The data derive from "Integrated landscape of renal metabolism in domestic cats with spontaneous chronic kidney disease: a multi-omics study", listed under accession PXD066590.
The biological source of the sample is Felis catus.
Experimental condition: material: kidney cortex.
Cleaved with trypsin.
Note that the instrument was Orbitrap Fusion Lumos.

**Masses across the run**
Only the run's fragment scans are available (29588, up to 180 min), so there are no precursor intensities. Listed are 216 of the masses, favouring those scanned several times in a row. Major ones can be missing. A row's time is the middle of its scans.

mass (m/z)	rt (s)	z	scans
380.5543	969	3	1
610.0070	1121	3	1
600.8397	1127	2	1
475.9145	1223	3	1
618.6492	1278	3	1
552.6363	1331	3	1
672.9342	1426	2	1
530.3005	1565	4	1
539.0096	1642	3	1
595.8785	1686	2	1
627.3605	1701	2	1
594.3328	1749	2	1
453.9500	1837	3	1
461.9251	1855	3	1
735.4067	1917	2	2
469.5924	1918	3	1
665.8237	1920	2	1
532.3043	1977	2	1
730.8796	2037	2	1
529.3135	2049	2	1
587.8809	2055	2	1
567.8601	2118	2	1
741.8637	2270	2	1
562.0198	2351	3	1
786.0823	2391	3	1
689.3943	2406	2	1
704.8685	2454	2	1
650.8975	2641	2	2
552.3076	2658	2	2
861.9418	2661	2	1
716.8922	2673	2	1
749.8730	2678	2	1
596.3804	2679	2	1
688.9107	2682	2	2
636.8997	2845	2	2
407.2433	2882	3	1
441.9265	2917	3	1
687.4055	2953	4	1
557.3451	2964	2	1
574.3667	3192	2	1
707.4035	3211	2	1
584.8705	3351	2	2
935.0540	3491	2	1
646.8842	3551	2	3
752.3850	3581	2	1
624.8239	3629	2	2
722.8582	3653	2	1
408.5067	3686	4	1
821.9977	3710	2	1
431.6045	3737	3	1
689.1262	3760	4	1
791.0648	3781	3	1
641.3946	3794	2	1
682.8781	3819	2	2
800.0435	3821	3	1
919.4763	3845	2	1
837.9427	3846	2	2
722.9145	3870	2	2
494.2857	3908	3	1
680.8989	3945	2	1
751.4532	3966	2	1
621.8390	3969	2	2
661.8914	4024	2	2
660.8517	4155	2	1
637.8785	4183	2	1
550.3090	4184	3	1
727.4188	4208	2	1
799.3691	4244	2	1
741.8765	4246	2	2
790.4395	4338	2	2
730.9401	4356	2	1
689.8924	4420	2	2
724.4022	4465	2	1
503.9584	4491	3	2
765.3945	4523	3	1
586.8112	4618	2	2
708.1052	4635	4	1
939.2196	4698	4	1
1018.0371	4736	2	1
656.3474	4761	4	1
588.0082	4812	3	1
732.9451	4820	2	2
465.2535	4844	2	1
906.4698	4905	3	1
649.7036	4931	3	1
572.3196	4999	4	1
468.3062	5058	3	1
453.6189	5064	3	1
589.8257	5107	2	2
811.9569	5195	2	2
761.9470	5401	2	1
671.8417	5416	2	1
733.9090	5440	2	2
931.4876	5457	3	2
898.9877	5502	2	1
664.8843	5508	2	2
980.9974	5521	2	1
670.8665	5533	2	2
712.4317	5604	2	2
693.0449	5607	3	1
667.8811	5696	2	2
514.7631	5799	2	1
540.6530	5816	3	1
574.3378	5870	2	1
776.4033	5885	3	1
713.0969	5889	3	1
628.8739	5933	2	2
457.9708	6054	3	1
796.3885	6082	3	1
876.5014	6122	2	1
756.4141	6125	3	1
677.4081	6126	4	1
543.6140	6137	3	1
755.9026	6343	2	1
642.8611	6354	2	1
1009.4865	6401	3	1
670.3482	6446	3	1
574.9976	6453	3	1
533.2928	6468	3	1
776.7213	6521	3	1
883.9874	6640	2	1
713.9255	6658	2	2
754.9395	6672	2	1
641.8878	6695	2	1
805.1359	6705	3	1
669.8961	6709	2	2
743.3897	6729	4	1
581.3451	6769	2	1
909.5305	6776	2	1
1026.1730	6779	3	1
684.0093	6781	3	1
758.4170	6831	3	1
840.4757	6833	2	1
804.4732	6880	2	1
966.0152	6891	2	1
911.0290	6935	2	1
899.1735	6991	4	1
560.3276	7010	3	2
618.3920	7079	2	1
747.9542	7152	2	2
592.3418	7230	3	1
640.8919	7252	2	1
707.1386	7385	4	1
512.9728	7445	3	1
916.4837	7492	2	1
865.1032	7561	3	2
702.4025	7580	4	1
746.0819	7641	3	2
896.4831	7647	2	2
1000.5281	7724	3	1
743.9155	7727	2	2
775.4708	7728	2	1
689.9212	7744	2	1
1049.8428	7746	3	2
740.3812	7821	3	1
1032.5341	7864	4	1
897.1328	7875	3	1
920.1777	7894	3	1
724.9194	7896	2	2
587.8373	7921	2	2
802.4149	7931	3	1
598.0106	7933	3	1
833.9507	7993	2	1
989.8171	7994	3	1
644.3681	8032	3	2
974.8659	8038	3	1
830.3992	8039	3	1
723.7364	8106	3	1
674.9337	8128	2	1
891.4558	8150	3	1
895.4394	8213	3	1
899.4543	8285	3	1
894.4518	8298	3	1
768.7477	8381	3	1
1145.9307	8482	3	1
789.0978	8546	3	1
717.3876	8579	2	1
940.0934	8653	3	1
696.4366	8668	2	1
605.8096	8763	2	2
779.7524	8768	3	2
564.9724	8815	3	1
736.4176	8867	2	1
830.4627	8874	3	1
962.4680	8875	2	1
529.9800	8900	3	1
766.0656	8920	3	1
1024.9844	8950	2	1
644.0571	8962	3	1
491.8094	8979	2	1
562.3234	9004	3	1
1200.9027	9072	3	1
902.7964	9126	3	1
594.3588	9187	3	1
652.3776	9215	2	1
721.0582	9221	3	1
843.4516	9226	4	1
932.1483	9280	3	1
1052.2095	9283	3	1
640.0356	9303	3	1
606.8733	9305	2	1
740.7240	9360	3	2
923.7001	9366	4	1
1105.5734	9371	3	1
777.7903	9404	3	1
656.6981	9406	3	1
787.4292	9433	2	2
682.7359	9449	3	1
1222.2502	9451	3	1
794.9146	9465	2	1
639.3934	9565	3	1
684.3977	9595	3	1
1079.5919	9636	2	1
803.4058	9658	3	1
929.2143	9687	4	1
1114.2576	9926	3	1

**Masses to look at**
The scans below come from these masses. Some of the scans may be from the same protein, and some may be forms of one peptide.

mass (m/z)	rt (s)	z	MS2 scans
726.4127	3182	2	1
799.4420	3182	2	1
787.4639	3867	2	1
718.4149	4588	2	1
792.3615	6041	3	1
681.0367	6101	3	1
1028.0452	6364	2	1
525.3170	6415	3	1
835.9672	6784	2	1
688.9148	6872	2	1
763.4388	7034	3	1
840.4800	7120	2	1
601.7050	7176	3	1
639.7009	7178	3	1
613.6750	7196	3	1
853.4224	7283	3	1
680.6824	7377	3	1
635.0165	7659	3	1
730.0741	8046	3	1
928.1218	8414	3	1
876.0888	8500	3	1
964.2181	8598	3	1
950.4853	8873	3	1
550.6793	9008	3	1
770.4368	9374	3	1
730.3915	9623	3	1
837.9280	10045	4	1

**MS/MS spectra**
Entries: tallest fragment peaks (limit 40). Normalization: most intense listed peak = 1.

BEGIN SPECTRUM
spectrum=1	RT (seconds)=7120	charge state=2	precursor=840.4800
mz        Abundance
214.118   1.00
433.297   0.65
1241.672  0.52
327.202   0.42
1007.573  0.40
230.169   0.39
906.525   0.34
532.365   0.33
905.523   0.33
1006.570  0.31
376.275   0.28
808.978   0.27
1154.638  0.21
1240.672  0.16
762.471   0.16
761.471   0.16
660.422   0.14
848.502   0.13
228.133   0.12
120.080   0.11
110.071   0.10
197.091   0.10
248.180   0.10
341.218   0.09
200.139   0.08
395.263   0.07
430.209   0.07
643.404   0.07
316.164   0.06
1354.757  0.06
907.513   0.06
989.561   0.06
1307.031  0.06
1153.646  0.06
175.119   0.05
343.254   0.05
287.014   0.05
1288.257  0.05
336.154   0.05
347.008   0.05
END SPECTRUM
Top hit: VNLLSFTGSTQVGK(+229.16) (prob. 0.99)
Annotation: immonium F = 120.080; b2-NH3 = 197.091; NL-CO internal = 200.139; b2 = 214.118; NL internal = 228.133; whole tag = 230.169; b3 = 327.202; SFT internal = 336.154; NLL internal = 341.218; y1 = 376.275; y2 = 433.297; y3 = 532.365; y4 = 660.422; y5 = 761.471; y6 = 848.502; y7 = 905.523; y7 iso1 = 906.525; y8 = 1006.570; y9 = 1153.646; y10 = 1240.672

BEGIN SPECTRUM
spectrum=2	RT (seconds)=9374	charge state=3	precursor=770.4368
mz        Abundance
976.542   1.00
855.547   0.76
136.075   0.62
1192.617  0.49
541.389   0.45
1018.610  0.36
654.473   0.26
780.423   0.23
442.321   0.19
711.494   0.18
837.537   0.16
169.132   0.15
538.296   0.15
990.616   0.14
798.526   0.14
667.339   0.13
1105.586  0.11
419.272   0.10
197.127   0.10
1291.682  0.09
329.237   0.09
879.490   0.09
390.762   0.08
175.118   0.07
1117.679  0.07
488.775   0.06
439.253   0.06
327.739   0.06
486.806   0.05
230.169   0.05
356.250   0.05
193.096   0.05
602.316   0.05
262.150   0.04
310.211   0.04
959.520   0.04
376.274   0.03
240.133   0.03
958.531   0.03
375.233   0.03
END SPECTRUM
Top hit: (+229.16)-VLVLGSGYVSEPVLEYLSR (prob. 0.99)
Annotation: immonium Y = 136.075; PV-CO internal = 169.132; y1 = 175.118; PV internal = 197.127; whole tag = 230.169; y2 = 262.150; PVL internal = 310.211; b1 = 329.237; y3 = 375.233; EPVL internal = 439.253; b2 = 442.321; y8^2 = 488.775; y4 = 538.296; b3 = 541.389; PVLEY internal = 602.316; b4 = 654.473; y5 = 667.339; b5 = 711.494; y6 = 780.423; b6 = 798.526; b7-H2O = 837.537; b7 = 855.547; y7 = 879.490; y8-H2O = 958.531; y8-NH3 = 959.520; y8 = 976.542; a8 = 990.616; b8 = 1018.610; y9 = 1105.586; b9 = 1117.679; y10 = 1192.617; y11 = 1291.682

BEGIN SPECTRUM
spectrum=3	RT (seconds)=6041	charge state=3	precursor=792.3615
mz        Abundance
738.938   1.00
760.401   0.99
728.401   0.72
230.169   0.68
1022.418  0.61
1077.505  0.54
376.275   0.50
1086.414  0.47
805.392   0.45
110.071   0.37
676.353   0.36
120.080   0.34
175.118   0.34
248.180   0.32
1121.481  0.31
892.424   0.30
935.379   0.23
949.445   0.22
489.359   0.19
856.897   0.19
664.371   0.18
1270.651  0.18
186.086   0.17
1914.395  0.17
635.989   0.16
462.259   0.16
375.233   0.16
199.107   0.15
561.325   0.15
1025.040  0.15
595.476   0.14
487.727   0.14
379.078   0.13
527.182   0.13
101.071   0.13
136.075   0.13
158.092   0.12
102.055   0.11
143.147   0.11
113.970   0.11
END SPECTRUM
Top hit: (+229.16)-MTVDESGQLVSC(+57.02)SM(+15.99)DDTVR (prob. 0.99)
Annotation: immonium Q = 101.071; immonium E = 102.055; y1-NH3 = 158.092; y1 = 175.118; whole tag = 230.169; y3 = 375.233; b2 = 462.259; b3 = 561.325; b4 = 676.353; b5 = 805.392; b6 = 892.424; y8-CH4SO = 935.379; b7 = 949.445; y9-CH4SO = 1022.418; b8 = 1077.505; y9 = 1086.414; y10-CH4SO = 1121.481

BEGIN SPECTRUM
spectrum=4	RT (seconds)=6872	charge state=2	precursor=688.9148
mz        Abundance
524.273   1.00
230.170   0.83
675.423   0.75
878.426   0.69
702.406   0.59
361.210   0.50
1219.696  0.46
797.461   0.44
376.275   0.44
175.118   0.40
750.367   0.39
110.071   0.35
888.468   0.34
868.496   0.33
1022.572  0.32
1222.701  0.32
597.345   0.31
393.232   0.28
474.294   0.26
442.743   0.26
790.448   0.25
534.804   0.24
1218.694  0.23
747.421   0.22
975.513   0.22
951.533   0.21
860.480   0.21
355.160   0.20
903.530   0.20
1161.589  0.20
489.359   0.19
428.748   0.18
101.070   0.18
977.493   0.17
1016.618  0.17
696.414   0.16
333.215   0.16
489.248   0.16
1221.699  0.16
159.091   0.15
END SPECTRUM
Top hit: (+229.16)-MLLDGEIK(+229.16) (prob. 0.99)
Annotation: whole tag = 230.170; a1 = 333.215; b1 = 361.210; y1 = 376.275; b2 = 474.294; y2 = 489.359; y4 = 675.423; b4 = 702.406; y5 = 790.448; b6 = 888.468; y6 = 903.530; y7 = 1016.618
Looks chimeric with: (+229.16)-YMPEQVAM(+15.99)ATVTALHR (3+), giving y1 = 175.118; b2 = 524.273; y5 = 597.345; y6 = 696.414; b4 = 750.367; y7 = 797.461; y8 = 868.496; b5 = 878.426; b6 = 977.493

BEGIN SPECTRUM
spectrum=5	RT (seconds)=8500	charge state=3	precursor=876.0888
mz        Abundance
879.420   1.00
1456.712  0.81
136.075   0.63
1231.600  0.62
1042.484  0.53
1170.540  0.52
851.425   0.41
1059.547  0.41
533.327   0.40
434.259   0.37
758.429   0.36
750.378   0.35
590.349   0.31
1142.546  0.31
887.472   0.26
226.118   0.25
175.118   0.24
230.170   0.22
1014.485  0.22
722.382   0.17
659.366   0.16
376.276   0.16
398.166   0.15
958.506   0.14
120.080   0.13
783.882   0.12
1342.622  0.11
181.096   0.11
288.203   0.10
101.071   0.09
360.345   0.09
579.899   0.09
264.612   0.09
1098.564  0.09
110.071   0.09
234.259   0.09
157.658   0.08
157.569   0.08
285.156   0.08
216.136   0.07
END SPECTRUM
Top hit: (+229.16)-GFVGC(+57.02)EYQPQGDTAEGLNWLR (prob. 0.99)
Annotation: immonium Q = 101.071; immonium F = 120.080; immonium Y = 136.075; y1 = 175.118; QP internal = 226.118; whole tag = 230.170; GLN internal = 285.156; y2 = 288.203; PQGD internal = 398.166; b2 = 434.259; b3 = 533.327; b4 = 590.349; a5 = 722.382; b5 = 750.378; y6 = 758.429; y14-H2O^2 = 783.882; a6 = 851.425; b6 = 879.420; y7 = 887.472; y8 = 958.506; a7 = 1014.485; b7 = 1042.484; y9 = 1059.547; a8 = 1142.546; b8 = 1170.540; y11 = 1231.600; y13 = 1456.712

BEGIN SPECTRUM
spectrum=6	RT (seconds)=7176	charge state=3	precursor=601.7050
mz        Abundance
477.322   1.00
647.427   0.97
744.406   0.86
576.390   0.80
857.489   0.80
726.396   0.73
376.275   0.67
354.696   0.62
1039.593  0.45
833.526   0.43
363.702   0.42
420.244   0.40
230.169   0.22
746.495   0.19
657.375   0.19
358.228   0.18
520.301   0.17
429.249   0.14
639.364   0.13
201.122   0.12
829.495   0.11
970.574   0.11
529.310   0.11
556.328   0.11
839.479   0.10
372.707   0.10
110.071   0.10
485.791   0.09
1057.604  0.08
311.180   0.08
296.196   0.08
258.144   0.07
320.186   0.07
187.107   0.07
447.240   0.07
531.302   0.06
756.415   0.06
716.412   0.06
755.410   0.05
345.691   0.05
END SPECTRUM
Top hit: (+229.16)-GAPTTSLISVAVTK(+229.16) (prob. 0.99)
Annotation: SV internal = 187.107; SL internal = 201.122; whole tag = 230.169; SVA internal = 258.144; b2 = 358.228; y1 = 376.275; y2 = 477.322; b4 = 556.328; y3 = 576.390; b5-H2O = 639.364; y4 = 647.427; b5 = 657.375; a6 = 716.412; b6-H2O = 726.396; b6 = 744.406; y5 = 746.495; a7 = 829.495; y6 = 833.526; b7-H2O = 839.479; b7 = 857.489; b8 = 970.574; b9-H2O = 1039.593; b9 = 1057.604

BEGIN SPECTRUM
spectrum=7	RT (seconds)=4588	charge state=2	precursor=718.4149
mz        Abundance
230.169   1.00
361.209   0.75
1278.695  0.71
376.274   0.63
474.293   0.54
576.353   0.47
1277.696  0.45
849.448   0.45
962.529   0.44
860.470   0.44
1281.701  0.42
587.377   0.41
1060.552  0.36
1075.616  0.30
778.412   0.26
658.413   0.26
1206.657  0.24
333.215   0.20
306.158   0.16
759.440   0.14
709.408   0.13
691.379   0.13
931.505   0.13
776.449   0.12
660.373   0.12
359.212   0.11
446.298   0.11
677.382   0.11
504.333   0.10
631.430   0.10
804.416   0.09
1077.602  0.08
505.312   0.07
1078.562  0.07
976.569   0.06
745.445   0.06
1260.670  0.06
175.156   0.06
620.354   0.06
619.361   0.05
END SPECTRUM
Top hit: (+229.16)-MILASDAEK(+229.16) (prob. 0.99)
Annotation: whole tag = 230.169; a1 = 333.215; b1 = 361.209; y1 = 376.274; a2 = 446.298; b2 = 474.293; y2 = 505.312; y3 = 576.353; b3 = 587.377; b4 = 658.413; y4 = 691.379; precursor-H2O^2 = 709.408; b5 = 745.445; y5 = 778.412; y6 = 849.448; b6 = 860.470; b7 = 931.505; y7 = 962.529; b8 = 1060.552; y8 = 1075.616

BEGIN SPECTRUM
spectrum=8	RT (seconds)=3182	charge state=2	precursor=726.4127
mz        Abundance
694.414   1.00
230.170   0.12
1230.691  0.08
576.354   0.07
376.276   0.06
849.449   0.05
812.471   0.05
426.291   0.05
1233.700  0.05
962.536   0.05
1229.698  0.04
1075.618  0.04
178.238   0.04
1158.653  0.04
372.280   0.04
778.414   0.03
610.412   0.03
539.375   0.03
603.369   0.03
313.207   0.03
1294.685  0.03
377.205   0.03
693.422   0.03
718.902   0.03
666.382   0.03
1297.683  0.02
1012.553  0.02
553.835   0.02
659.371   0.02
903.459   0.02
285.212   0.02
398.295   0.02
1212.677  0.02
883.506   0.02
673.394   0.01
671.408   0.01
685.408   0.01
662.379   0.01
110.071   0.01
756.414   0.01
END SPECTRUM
Relative to scan 7, the neutral mass is about 16.00 Da heavier. Recurring here: scan 7's y1, y3, y5, y6, y7 and y8. Moved by the same mass: that scan's b1 to 377.205, b3 to 603.369.
Top hit: (+229.16)-M(+15.99)ILASDAEK(+229.16) (prob. 0.99)
Annotation: whole tag = 230.170; y1 = 376.276; b1 = 377.205; b2-CH4SO = 426.291; b3-CH4SO = 539.375; y3 = 576.354; b3 = 603.369; b4-CH4SO = 610.412; precursor-CH4SO^2 = 694.414; y5 = 778.414; b6-CH4SO = 812.471; y6 = 849.449; b7-CH4SO = 883.506; y7 = 962.536; b8-CH4SO = 1012.553; y8 = 1075.618

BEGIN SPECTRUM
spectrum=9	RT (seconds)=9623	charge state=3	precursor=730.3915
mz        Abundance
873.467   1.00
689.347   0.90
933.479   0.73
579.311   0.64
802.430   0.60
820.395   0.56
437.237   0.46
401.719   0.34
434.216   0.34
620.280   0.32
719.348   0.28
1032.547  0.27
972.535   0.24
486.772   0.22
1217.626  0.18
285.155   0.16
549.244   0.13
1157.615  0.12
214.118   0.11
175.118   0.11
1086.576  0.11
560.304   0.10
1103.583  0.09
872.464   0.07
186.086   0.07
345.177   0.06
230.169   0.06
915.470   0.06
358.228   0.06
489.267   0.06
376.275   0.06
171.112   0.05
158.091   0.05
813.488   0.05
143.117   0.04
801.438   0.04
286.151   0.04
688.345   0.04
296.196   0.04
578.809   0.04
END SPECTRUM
Top hit: (+229.16)-QMAEIAVNAVLTVADMQR (prob. 0.99)
Annotation: AV-CO internal = 143.117; y1-NH3 = 158.091; AV internal = 171.112; y1 = 175.118; NA internal = 186.086; VN internal = 214.118; whole tag = 230.169; AVN internal = 285.155; y2-NH3 = 286.151; b1 = 358.228; y3 = 434.216; b2 = 489.267; y4 = 549.244; b3 = 560.304; y5 = 620.280; b4 = 689.347; y6 = 719.348; b5 = 802.430; y7 = 820.395; b6 = 873.467; y8-H2O = 915.470; y8 = 933.479; b7 = 972.535; y9 = 1032.547; b8 = 1086.576; y10 = 1103.583; b9 = 1157.615; y11 = 1217.626

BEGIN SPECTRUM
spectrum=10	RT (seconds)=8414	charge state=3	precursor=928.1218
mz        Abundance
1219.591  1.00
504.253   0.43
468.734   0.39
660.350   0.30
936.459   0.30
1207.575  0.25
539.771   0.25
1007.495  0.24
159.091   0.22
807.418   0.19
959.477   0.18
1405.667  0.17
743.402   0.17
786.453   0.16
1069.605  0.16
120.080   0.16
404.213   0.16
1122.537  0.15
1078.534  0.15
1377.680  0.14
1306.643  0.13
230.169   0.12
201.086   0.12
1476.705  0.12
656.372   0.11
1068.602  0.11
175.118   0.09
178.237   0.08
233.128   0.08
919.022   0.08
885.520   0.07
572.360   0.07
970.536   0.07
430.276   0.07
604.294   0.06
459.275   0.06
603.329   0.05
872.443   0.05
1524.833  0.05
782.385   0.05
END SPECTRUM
Top hit: (+229.16)-AAGSSGFEAAEVAWPYSESPEALAR (prob. 0.98)
Annotation: immonium F = 120.080; immonium W = 159.091; y1 = 175.118; EA internal = 201.086; whole tag = 230.169; y4 = 430.276; b5 = 603.329; y6 = 656.372; b6 = 660.350; y7 = 743.402; b7 = 807.418; y8 = 872.443; b8 = 936.459; y9 = 959.477; b9 = 1007.495; b10 = 1078.534; y10 = 1122.537; b11 = 1207.575; y11 = 1219.591; b12 = 1306.643; b13 = 1377.680; y12 = 1405.667; y13 = 1476.705

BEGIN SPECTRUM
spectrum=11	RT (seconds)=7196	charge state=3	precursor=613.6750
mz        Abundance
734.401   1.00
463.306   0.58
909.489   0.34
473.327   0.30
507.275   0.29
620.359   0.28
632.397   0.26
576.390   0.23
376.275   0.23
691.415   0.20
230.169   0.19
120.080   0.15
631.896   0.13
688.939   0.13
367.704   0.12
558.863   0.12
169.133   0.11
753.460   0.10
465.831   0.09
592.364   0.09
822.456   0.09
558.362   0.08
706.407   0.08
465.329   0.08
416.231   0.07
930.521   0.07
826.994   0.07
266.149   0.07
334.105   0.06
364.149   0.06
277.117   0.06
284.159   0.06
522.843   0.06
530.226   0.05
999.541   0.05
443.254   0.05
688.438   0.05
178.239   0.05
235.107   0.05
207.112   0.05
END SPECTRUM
Top hit: (+229.16)-YNINPVSMDISK(+229.16) (prob. 0.99)
Annotation: whole tag = 230.169; PVS-H2O internal = 266.149; PVS internal = 284.159; SMD internal = 334.105; y1 = 376.275; y2 = 463.306; b2 = 507.275; PVSMD internal = 530.226; y3 = 576.390; a3 = 592.364; b3 = 620.359; y4 = 691.415; a4 = 706.407; b4 = 734.401; y5 = 822.456; y6 = 909.489; b6 = 930.521; b7-H2O = 999.541

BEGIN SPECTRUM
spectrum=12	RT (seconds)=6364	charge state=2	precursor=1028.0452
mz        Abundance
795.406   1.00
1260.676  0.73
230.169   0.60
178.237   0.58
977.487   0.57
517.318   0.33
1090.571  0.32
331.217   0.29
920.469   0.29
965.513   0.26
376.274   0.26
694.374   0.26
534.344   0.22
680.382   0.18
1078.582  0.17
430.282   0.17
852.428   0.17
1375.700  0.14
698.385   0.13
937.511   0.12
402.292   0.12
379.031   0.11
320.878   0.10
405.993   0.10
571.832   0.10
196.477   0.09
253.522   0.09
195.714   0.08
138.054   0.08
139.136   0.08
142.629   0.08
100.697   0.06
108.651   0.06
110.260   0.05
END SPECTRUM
Top hit: (+229.16)-TVSYN(+0.98)GILGPEC(+57.02)GTK(+229.16) (prob. 0.99)
Annotation: whole tag = 230.169; b1 = 331.217; y1 = 376.274; a2 = 402.292; b2 = 430.282; b3 = 517.318; y3 = 534.344; b4 = 680.382; y4 = 694.374; b5 = 795.406; b6 = 852.428; y6 = 920.469; a7 = 937.511; b7 = 965.513; y7 = 977.487; y8 = 1090.571; y10 = 1260.676; y11 = 1375.700

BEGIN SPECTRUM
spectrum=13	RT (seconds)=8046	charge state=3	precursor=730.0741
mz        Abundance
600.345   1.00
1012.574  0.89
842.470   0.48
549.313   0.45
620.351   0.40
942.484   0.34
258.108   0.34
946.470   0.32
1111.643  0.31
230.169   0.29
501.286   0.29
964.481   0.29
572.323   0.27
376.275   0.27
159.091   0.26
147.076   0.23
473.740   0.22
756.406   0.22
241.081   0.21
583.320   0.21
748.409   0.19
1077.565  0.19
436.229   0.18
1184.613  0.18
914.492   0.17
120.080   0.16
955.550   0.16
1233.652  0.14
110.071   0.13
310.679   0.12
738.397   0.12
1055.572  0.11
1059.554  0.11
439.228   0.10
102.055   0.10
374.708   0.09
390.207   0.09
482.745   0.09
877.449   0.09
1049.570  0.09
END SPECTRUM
Top hit: HAAGVLAQESLVGLLEPINTR (prob. 0.99)
Annotation: immonium E = 102.055; immonium H = 110.071; QE internal = 258.108; b7^2 = 310.679; b8^2 = 374.708; y3 = 390.207; b5 = 436.229; b9^2 = 439.228; b10-H2O^2 = 473.740; b10^2 = 482.745; b6 = 549.313; y5-NH3 = 583.320; y5 = 600.345; b7 = 620.351; b8 = 748.409; y7 = 842.470; b9 = 877.449; b10-H2O = 946.470; y8 = 955.550; b10 = 964.481; y9 = 1012.574; a11 = 1049.570; b11-H2O = 1059.554; b11 = 1077.565; y10 = 1111.643; b13 = 1233.652

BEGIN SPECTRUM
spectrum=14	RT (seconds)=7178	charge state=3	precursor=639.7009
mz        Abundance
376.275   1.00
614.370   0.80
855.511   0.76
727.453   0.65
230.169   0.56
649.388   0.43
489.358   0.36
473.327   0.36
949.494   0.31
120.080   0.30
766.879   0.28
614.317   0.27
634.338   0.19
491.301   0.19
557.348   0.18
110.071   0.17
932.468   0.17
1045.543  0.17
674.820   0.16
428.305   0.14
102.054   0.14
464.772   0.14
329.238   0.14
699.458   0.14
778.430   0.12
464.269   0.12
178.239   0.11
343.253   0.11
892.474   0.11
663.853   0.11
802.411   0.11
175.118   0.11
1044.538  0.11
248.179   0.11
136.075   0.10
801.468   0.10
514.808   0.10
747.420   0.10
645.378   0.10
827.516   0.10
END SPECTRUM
Top hit: (+229.16)-VVEGLQIGNEC(+57.02)LK(+229.16) (prob. 0.99)
Annotation: immonium E = 102.054; whole tag = 230.169; b1 = 329.238; y1 = 376.275; b2 = 428.305; y2 = 489.358; b3 = 557.348; b4 = 614.370; y3 = 649.388; a5 = 699.458; b5 = 727.453; y4 = 778.430; a6 = 827.516; b6 = 855.511; y5 = 892.474; y6-NH3 = 932.468; y6 = 949.494; y7-NH3 = 1045.543

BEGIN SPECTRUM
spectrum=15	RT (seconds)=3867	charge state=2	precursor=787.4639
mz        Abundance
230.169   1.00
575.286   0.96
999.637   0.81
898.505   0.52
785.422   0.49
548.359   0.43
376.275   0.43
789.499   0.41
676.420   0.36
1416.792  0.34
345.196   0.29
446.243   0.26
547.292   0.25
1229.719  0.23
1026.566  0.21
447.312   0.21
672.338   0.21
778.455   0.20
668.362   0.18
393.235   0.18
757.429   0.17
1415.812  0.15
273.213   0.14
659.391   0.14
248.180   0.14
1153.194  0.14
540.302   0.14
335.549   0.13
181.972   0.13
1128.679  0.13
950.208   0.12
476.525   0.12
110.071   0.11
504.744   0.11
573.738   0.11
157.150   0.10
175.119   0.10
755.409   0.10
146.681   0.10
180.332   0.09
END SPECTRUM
Top hit: (+229.16)-DTEPLIQTAK(+229.16) (prob. 0.99)
Annotation: whole tag = 230.169; b1 = 345.196; y1 = 376.275; b2 = 446.243; y2 = 447.312; a3 = 547.292; y3 = 548.359; b3 = 575.286; y4-NH3 = 659.391; b4 = 672.338; y4 = 676.420; a5 = 757.429; precursor-H2O^2 = 778.455; b5 = 785.422; y5 = 789.499; b6 = 898.505; y7 = 999.637; b7 = 1026.566; y8 = 1128.679; y9 = 1229.719

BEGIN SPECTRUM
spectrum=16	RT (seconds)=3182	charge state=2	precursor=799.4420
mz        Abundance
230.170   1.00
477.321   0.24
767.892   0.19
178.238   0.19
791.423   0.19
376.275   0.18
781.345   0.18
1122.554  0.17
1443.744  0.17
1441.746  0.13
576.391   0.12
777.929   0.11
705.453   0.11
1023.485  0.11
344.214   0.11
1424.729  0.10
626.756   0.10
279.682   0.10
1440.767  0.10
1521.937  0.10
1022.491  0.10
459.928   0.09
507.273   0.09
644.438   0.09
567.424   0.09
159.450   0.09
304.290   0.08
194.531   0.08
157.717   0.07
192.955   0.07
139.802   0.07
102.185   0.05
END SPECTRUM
Top hit: (+229.16)-NYC(+57.02)NIQVTK(+229.16) (prob. 0.99)
Annotation: whole tag = 230.170; b1 = 344.214; y1 = 376.275; y2 = 477.321; b2 = 507.273; y3 = 576.391; b4 = 781.345; b6 = 1022.491

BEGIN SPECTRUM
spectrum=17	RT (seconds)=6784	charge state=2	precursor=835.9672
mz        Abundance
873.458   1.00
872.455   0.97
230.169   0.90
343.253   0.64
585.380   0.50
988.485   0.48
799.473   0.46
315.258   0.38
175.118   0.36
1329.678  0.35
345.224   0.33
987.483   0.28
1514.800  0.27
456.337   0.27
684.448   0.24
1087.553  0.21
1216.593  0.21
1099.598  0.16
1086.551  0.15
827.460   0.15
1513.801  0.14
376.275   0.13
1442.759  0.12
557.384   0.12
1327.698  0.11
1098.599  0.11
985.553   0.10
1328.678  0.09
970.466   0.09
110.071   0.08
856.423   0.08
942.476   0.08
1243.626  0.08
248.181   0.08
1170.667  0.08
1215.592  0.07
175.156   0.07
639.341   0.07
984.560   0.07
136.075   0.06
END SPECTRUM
Top hit: (+229.16)-LIEVN(+0.98)GQNVEGLR (prob. 0.99)
Annotation: y1 = 175.118; whole tag = 230.169; a1 = 315.258; b1 = 343.253; y3 = 345.224; b2 = 456.337; a3 = 557.384; b3 = 585.380; b4 = 684.448; b5 = 799.473; precursor-NH3^2 = 827.460; y8 = 872.455; y8 iso1 = 873.458; b7 = 984.560; y9 = 987.483; y10 = 1086.551; b8 = 1098.599; y11 = 1215.592; y12 = 1328.678

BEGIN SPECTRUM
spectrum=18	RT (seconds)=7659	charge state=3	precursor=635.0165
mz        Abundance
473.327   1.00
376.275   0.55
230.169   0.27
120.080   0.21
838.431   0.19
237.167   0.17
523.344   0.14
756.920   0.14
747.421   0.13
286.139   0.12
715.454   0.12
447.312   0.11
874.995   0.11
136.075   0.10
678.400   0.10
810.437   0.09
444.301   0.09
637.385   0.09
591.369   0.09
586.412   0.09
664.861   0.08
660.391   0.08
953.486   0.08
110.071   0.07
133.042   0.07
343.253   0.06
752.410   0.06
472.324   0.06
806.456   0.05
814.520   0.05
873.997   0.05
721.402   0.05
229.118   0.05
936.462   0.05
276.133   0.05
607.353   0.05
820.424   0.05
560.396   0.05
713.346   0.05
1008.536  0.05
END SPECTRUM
Top hit: ADVVQEATFQVELPK(+229.16) (prob. 0.99)
Annotation: immonium F = 120.080; VE internal = 229.118; whole tag = 230.169; y2^2 = 237.167; FQ internal = 276.133; b3 = 286.139; y1 = 376.275; y2 = 473.327; y3 = 586.412; b7 = 713.346; y4 = 715.454; y5 = 814.520

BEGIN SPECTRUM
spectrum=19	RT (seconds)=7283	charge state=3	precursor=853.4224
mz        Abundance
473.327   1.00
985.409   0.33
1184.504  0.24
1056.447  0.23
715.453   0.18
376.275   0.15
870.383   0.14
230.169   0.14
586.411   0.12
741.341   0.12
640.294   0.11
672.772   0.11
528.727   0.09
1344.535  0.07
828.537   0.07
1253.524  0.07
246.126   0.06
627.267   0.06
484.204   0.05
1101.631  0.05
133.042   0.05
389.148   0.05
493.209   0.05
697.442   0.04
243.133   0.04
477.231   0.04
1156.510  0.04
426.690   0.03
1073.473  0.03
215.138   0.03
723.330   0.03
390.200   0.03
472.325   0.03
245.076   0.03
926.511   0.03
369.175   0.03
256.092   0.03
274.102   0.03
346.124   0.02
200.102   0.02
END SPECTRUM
Top hit: (+229.16)-C(+57.02)SYTEDAQC(+57.02)IDGTIEIPK(+229.16) (prob. 0.99)
Annotation: immonium C(cam) = 133.042; AQ internal = 200.102; TI internal = 215.138; whole tag = 230.169; IE internal = 243.133; ED internal = 245.076; DGT-H2O internal = 256.092; DGT internal = 274.102; TED internal = 346.124; y1 = 376.275; C(+57.02)ID internal = 389.148; b1 = 390.200; y2 = 473.327; b2 = 477.231; y3 = 586.411; b3 = 640.294; y4-H2O = 697.442; y4 = 715.453; b4-H2O = 723.330; b4 = 741.341; y5 = 828.537; b5 = 870.383; b6 = 985.409; b7 = 1056.447; y8 = 1101.631; a8 = 1156.510; b8 = 1184.504; b9 = 1344.535

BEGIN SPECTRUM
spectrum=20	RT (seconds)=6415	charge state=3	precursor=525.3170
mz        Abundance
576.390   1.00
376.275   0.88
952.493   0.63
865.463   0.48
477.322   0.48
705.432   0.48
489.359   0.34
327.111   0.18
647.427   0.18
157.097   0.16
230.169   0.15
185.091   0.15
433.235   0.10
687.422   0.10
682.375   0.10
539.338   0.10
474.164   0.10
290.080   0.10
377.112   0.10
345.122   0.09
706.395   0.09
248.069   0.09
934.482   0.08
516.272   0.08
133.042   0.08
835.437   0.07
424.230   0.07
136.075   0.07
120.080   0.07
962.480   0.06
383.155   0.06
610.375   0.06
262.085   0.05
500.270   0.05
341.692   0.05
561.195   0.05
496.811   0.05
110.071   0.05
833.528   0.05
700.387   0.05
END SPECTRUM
Against scan 6, this peptide measures about 229.16 Da lighter. Shared peaks include that scan's y1, y2, y3, y4 and y6.
Top hit: GAPTTSLISVAVTK(+229.16) (prob. 0.90)
Annotation: whole tag = 230.169; y1 = 376.275; y2 = 477.322; PTTSL internal = 500.270; y3 = 576.390; y4 = 647.427; y6 = 833.528

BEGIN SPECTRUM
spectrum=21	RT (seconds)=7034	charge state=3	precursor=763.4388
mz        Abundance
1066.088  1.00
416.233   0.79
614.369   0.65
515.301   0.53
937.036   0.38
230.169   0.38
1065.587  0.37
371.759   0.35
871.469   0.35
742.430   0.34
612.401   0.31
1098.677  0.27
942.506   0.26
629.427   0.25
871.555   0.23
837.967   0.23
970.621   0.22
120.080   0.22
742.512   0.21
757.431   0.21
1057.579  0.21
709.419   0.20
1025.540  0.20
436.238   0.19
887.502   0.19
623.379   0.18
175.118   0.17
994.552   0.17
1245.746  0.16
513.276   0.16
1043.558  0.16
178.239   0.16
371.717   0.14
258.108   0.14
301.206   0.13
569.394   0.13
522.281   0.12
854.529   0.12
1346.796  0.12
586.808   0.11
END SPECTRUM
Top hit: (+229.16)-ADVVQEATFQVELPK(+229.16)R (prob. 0.99)
Annotation: immonium F = 120.080; y1 = 175.118; whole tag = 230.169; QE internal = 258.108; b1 = 301.206; y4^2 = 371.759; b2 = 416.233; b3 = 515.301; y3-NH3 = 612.401; b4 = 614.369; y8^2 = 623.379; y3 = 629.427; y10^2 = 709.419; b5 = 742.430; y4 = 742.512; precursor-H2O^3 = 757.431; y12^2 = 837.967; y5-NH3 = 854.529; b6 = 871.469; y5 = 871.555; y13^2 = 887.502; y14^2 = 937.036; b7 = 942.506; y6 = 970.621; y15^2 = 994.552; b8-H2O = 1025.540; b8 = 1043.558; y7 = 1098.677; y8 = 1245.746; y9 = 1346.796

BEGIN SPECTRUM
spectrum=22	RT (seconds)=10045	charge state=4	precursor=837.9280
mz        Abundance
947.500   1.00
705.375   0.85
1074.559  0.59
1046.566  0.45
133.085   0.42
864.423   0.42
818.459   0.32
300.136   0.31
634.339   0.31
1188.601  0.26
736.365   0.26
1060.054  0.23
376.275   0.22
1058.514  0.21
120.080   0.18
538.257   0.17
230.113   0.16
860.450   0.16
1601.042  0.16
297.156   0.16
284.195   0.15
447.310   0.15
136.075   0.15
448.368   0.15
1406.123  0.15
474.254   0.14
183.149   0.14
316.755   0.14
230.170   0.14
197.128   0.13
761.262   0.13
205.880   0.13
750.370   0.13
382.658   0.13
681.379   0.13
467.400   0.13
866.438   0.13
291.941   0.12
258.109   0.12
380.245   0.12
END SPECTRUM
Top hit: (+229.16)-AFADALEVIPMALAENSGMNPIQTMTEVR (prob. 0.90)
Annotation: immonium F = 120.080; QT internal = 230.113; whole tag = 230.170; ADA internal = 258.109; PMA internal = 300.136; b4 = 634.339; b5 = 705.375; y6 = 736.365; b6 = 818.459; y7 = 864.423; b7 = 947.500; b8 = 1046.566; y9 = 1074.559; y10 = 1188.601

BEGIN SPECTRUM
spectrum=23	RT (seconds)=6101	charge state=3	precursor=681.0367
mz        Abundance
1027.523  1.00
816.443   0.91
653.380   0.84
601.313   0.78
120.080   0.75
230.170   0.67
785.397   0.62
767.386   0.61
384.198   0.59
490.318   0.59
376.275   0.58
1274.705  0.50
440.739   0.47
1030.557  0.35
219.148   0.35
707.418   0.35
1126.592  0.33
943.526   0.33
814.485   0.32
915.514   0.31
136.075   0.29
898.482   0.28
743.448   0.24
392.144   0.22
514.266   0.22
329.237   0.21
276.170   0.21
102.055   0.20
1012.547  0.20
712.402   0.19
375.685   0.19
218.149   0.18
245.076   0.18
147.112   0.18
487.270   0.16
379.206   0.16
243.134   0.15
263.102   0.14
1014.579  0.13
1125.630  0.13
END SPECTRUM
Top hit: (+229.16)-EQNPSIEVVYYNK(+229.16) (prob. 0.99)
Annotation: immonium E = 102.055; immonium Y = 136.075; whole tag = 230.170; IE internal = 243.134; y1 = 376.275; b2 = 487.270; y2 = 490.318; b3 = 601.313; y3 = 653.380; b5-H2O = 767.386; b5 = 785.397; y4 = 816.443; b6 = 898.482; y5 = 915.514; y6 = 1014.579; b7 = 1027.523; b8 = 1126.592

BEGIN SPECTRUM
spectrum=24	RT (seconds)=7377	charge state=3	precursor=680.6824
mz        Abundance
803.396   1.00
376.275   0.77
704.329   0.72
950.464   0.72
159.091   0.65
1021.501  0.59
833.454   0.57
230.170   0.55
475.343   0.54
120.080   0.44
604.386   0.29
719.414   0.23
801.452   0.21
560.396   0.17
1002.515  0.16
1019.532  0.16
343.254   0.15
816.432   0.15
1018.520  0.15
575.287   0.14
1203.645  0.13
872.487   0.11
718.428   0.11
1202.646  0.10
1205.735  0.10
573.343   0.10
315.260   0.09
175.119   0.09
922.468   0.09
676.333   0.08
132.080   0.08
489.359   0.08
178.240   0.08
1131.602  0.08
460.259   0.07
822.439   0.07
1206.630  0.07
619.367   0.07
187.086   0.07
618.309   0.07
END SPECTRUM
Top hit: (+229.16)-SEEEVFAWNN(+0.98)EVK(+229.16) (prob. 0.90); or (+229.16)-SEEEVFAWN(+0.98)NEVK(+229.16) (prob. 0.10)
Annotation (best match): immonium F = 120.080; immonium W = 159.091; whole tag = 230.170; y1 = 376.275; y2 = 475.343; b3 = 575.287; y3 = 604.386; a4 = 676.333; b4 = 704.329; y4 = 719.414; b5 = 803.396; y5-NH3 = 816.432; y5 = 833.454; a6 = 922.468; b6 = 950.464; y6-NH3 = 1002.515; y6 = 1019.532; b7 = 1021.501

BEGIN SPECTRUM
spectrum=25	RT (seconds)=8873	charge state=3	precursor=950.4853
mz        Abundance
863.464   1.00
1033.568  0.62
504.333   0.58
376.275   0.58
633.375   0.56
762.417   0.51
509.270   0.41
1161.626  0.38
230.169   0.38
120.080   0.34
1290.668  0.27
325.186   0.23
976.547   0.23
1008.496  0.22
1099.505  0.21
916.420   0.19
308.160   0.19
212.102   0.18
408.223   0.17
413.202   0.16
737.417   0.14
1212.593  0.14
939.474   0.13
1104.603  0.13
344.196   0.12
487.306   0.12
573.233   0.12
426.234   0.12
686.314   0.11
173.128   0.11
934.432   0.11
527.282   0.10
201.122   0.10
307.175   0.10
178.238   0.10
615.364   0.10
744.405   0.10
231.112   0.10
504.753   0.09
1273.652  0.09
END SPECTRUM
Top hit: NPLTTPLSDC(+57.02)IFTVEGAGLTEEQK(+229.16) (prob. 0.99)
Annotation: immonium F = 120.080; LS-CO internal = 173.128; LS internal = 201.122; b2 = 212.102; whole tag = 230.169; b3-H2O = 307.175; b3-NH3 = 308.160; b3 = 325.186; y1 = 376.275; b4-H2O = 408.223; PLSD internal = 413.202; b4 = 426.234; y2-NH3 = 487.306; y2 = 504.333; b5-H2O = 509.270; b5 = 527.282; PLSDC(+57.02) internal = 573.233; y3-H2O = 615.364; y3 = 633.375; PLSDC(+57.02)I internal = 686.314; b7 = 737.417; y4-H2O = 744.405; y4 = 762.417; y5 = 863.464; b9 = 939.474; y6 = 976.547; y7 = 1033.568; b10 = 1099.505; y8 = 1104.603; y9 = 1161.626; b11 = 1212.593; y10-NH3 = 1273.652; y10 = 1290.668

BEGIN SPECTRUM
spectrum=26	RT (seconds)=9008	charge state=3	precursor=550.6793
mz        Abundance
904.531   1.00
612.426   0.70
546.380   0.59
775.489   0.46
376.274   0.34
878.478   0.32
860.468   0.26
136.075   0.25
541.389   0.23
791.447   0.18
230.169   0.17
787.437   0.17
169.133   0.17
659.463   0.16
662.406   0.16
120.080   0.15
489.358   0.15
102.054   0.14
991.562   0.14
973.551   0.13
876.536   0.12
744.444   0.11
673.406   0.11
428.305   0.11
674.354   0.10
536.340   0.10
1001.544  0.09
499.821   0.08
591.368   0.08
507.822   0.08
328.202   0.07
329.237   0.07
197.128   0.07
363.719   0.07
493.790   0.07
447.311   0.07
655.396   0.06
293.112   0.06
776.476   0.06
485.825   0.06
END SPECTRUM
Top hit: (+229.16)-LFTAESLIGLK(+229.16) (prob. 0.99)
Annotation: immonium E = 102.054; immonium F = 120.080; whole tag = 230.169; y1 = 376.274; y2 = 489.358; y3 = 546.380; b3 = 591.368; y4 = 659.463; b4 = 662.406; b5 = 791.447; b6-H2O = 860.468; b6 = 878.478; b7-H2O = 973.551; b7 = 991.562

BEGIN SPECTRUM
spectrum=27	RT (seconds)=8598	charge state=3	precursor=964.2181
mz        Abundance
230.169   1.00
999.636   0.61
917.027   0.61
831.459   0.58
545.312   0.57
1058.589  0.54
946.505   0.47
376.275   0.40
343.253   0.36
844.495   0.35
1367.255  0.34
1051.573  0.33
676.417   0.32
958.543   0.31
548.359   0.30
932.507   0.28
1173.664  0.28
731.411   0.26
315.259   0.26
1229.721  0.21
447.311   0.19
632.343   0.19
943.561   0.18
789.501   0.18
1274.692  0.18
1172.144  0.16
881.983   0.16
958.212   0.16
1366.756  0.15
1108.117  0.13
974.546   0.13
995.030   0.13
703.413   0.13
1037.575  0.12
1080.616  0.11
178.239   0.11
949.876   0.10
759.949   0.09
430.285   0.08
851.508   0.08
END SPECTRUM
Relative to scan 15, the neutral mass is about 1316.72 Da heavier. Recurring here: that scan's y1, y2, y3, y4, y5, y7 and y9.
Top hit: (+229.16)-ISDSVLVDMK(+229.16)DTEPLIQTAK(+229.16) (prob. 0.99)
Annotation: whole tag = 230.169; a1 = 315.259; b1 = 343.253; y1 = 376.275; b2 = 430.285; y2 = 447.311; b3 = 545.312; y3 = 548.359; b4 = 632.343; y4 = 676.417; a5 = 703.413; b5 = 731.411; y5 = 789.501; b11^2 = 831.459; b6 = 844.495; y11^2 = 851.508; b12^2 = 881.983; y12^2 = 917.027; b7 = 943.561; b13^2 = 946.505; precursor-H2O^3 = 958.212; precursor-NH3^3 = 958.543; y13^2 = 974.546; b14^2 = 995.030; y7 = 999.636; b15^2 = 1051.573; b8 = 1058.589; y15^2 = 1080.616; b16^2 = 1108.117; b17^2 = 1172.144; y17^2 = 1173.664; y9 = 1229.721; y19^2 = 1274.692

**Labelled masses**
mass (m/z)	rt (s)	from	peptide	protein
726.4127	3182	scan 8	(+229.16)-M(+15.99)ILASDAEK(+229.16)	ITIH4
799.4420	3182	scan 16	(+229.16)-NYC(+57.02)NIQVTK(+229.16)	ARCN1
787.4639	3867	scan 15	(+229.16)-DTEPLIQTAK(+229.16)	CCT5
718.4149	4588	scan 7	(+229.16)-MILASDAEK(+229.16)	ITIH4
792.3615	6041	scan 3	(+229.16)-MTVDESGQLVSC(+57.02)SM(+15.99)DDTVR	WDR1
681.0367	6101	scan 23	(+229.16)-EQNPSIEVVYYNK(+229.16)	SFXN3
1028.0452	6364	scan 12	(+229.16)-TVSYN(+0.98)GILGPEC(+57.02)GTK(+229.16)	TGM2
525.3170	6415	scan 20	GAPTTSLISVAVTK(+229.16)	ALDH7A1
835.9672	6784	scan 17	(+229.16)-LIEVN(+0.98)GQNVEGLR	NHERF2
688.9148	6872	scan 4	(+229.16)-MLLDGEIK(+229.16)	AASS
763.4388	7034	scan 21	(+229.16)-ADVVQEATFQVELPK(+229.16)R	ITIH4
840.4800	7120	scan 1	VNLLSFTGSTQVGK(+229.16)	ALDH7A1
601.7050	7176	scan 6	(+229.16)-GAPTTSLISVAVTK(+229.16)	ALDH7A1
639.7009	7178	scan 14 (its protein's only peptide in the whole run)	(+229.16)-VVEGLQIGNEC(+57.02)LK(+229.16)	CHMP6 (rests on one peptide)
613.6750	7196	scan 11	(+229.16)-YNINPVSMDISK(+229.16)	AASS
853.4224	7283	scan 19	(+229.16)-C(+57.02)SYTEDAQC(+57.02)IDGTIEIPK(+229.16)	APOH
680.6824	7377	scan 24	(+229.16)-SEEEVFAWNN(+0.98)EVK(+229.16) (site uncertain)	ALDH7A1
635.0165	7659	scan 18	ADVVQEATFQVELPK(+229.16)	ITIH4
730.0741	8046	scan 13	HAAGVLAQESLVGLLEPINTR	HYI
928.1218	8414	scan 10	(+229.16)-AAGSSGFEAAEVAWPYSESPEALAR	HYI
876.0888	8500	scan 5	(+229.16)-GFVGC(+57.02)EYQPQGDTAEGLNWLR	HYI
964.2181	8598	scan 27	(+229.16)-ISDSVLVDMK(+229.16)DTEPLIQTAK(+229.16)	CCT5
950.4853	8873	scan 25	NPLTTPLSDC(+57.02)IFTVEGAGLTEEQK(+229.16)	TGM2
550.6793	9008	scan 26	(+229.16)-LFTAESLIGLK(+229.16)	ARCN1
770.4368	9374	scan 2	(+229.16)-VLVLGSGYVSEPVLEYLSR	AASS
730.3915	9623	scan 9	(+229.16)-QMAEIAVNAVLTVADMQR	CCT5
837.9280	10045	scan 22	(+229.16)-AFADALEVIPMALAENSGMNPIQTMTEVR	CCT5

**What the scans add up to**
- Scans 1, 6, 20 and 24: 3 peptides of aldehyde dehydrogenase (NAD(+)) (ALDH7A1, A0ABI7ZXA3). These scans cover residues 294-307, 342-355 and 515-527 of its 614 residues.
- Scans 2, 4 and 11: 3 peptides of Saccharopine dehydrogenase (NAD(+), L-glutamate-forming) (AASS, A0ABI7W0N0). These scans cover residues 556-574, 597-608 and 957-964 of its 999 residues.
- Scans 5, 10 and 13: 3 peptides of Hydroxypyruvate isomerase (putative) (HYI, A0ABI8AF89). These scans cover residues 26-50, 221-241 and 330-350 of its 363 residues.
- Scans 7, 8, 18 and 21: 3 peptides of Inter-alpha-trypsin inhibitor heavy chain 4 (ITIH4, A0ABI7XZM6). These scans cover residues 116-131 and 614-622 of its 988 residues.
- Scans 9, 15, 22 and 27: 4 peptides of T-complex protein 1 subunit epsilon (CCT5, A0ABI7YZ56). These scans cover residues 151-170, 184-201 and 450-478 of its 541 residues.
- Scans 12 and 25: 2 peptides of Protein-glutamine gamma-glutamyltransferase 2 (TGM2, A0ABI7XZM1). These scans cover residues 616-630 and 714-737 of its 790 residues.
- Scans 16 and 26: 2 peptides of Coatomer subunit delta (ARCN1, A0ABI8ACA0). These scans cover residues 314-324 and 454-462 of its 488 residues.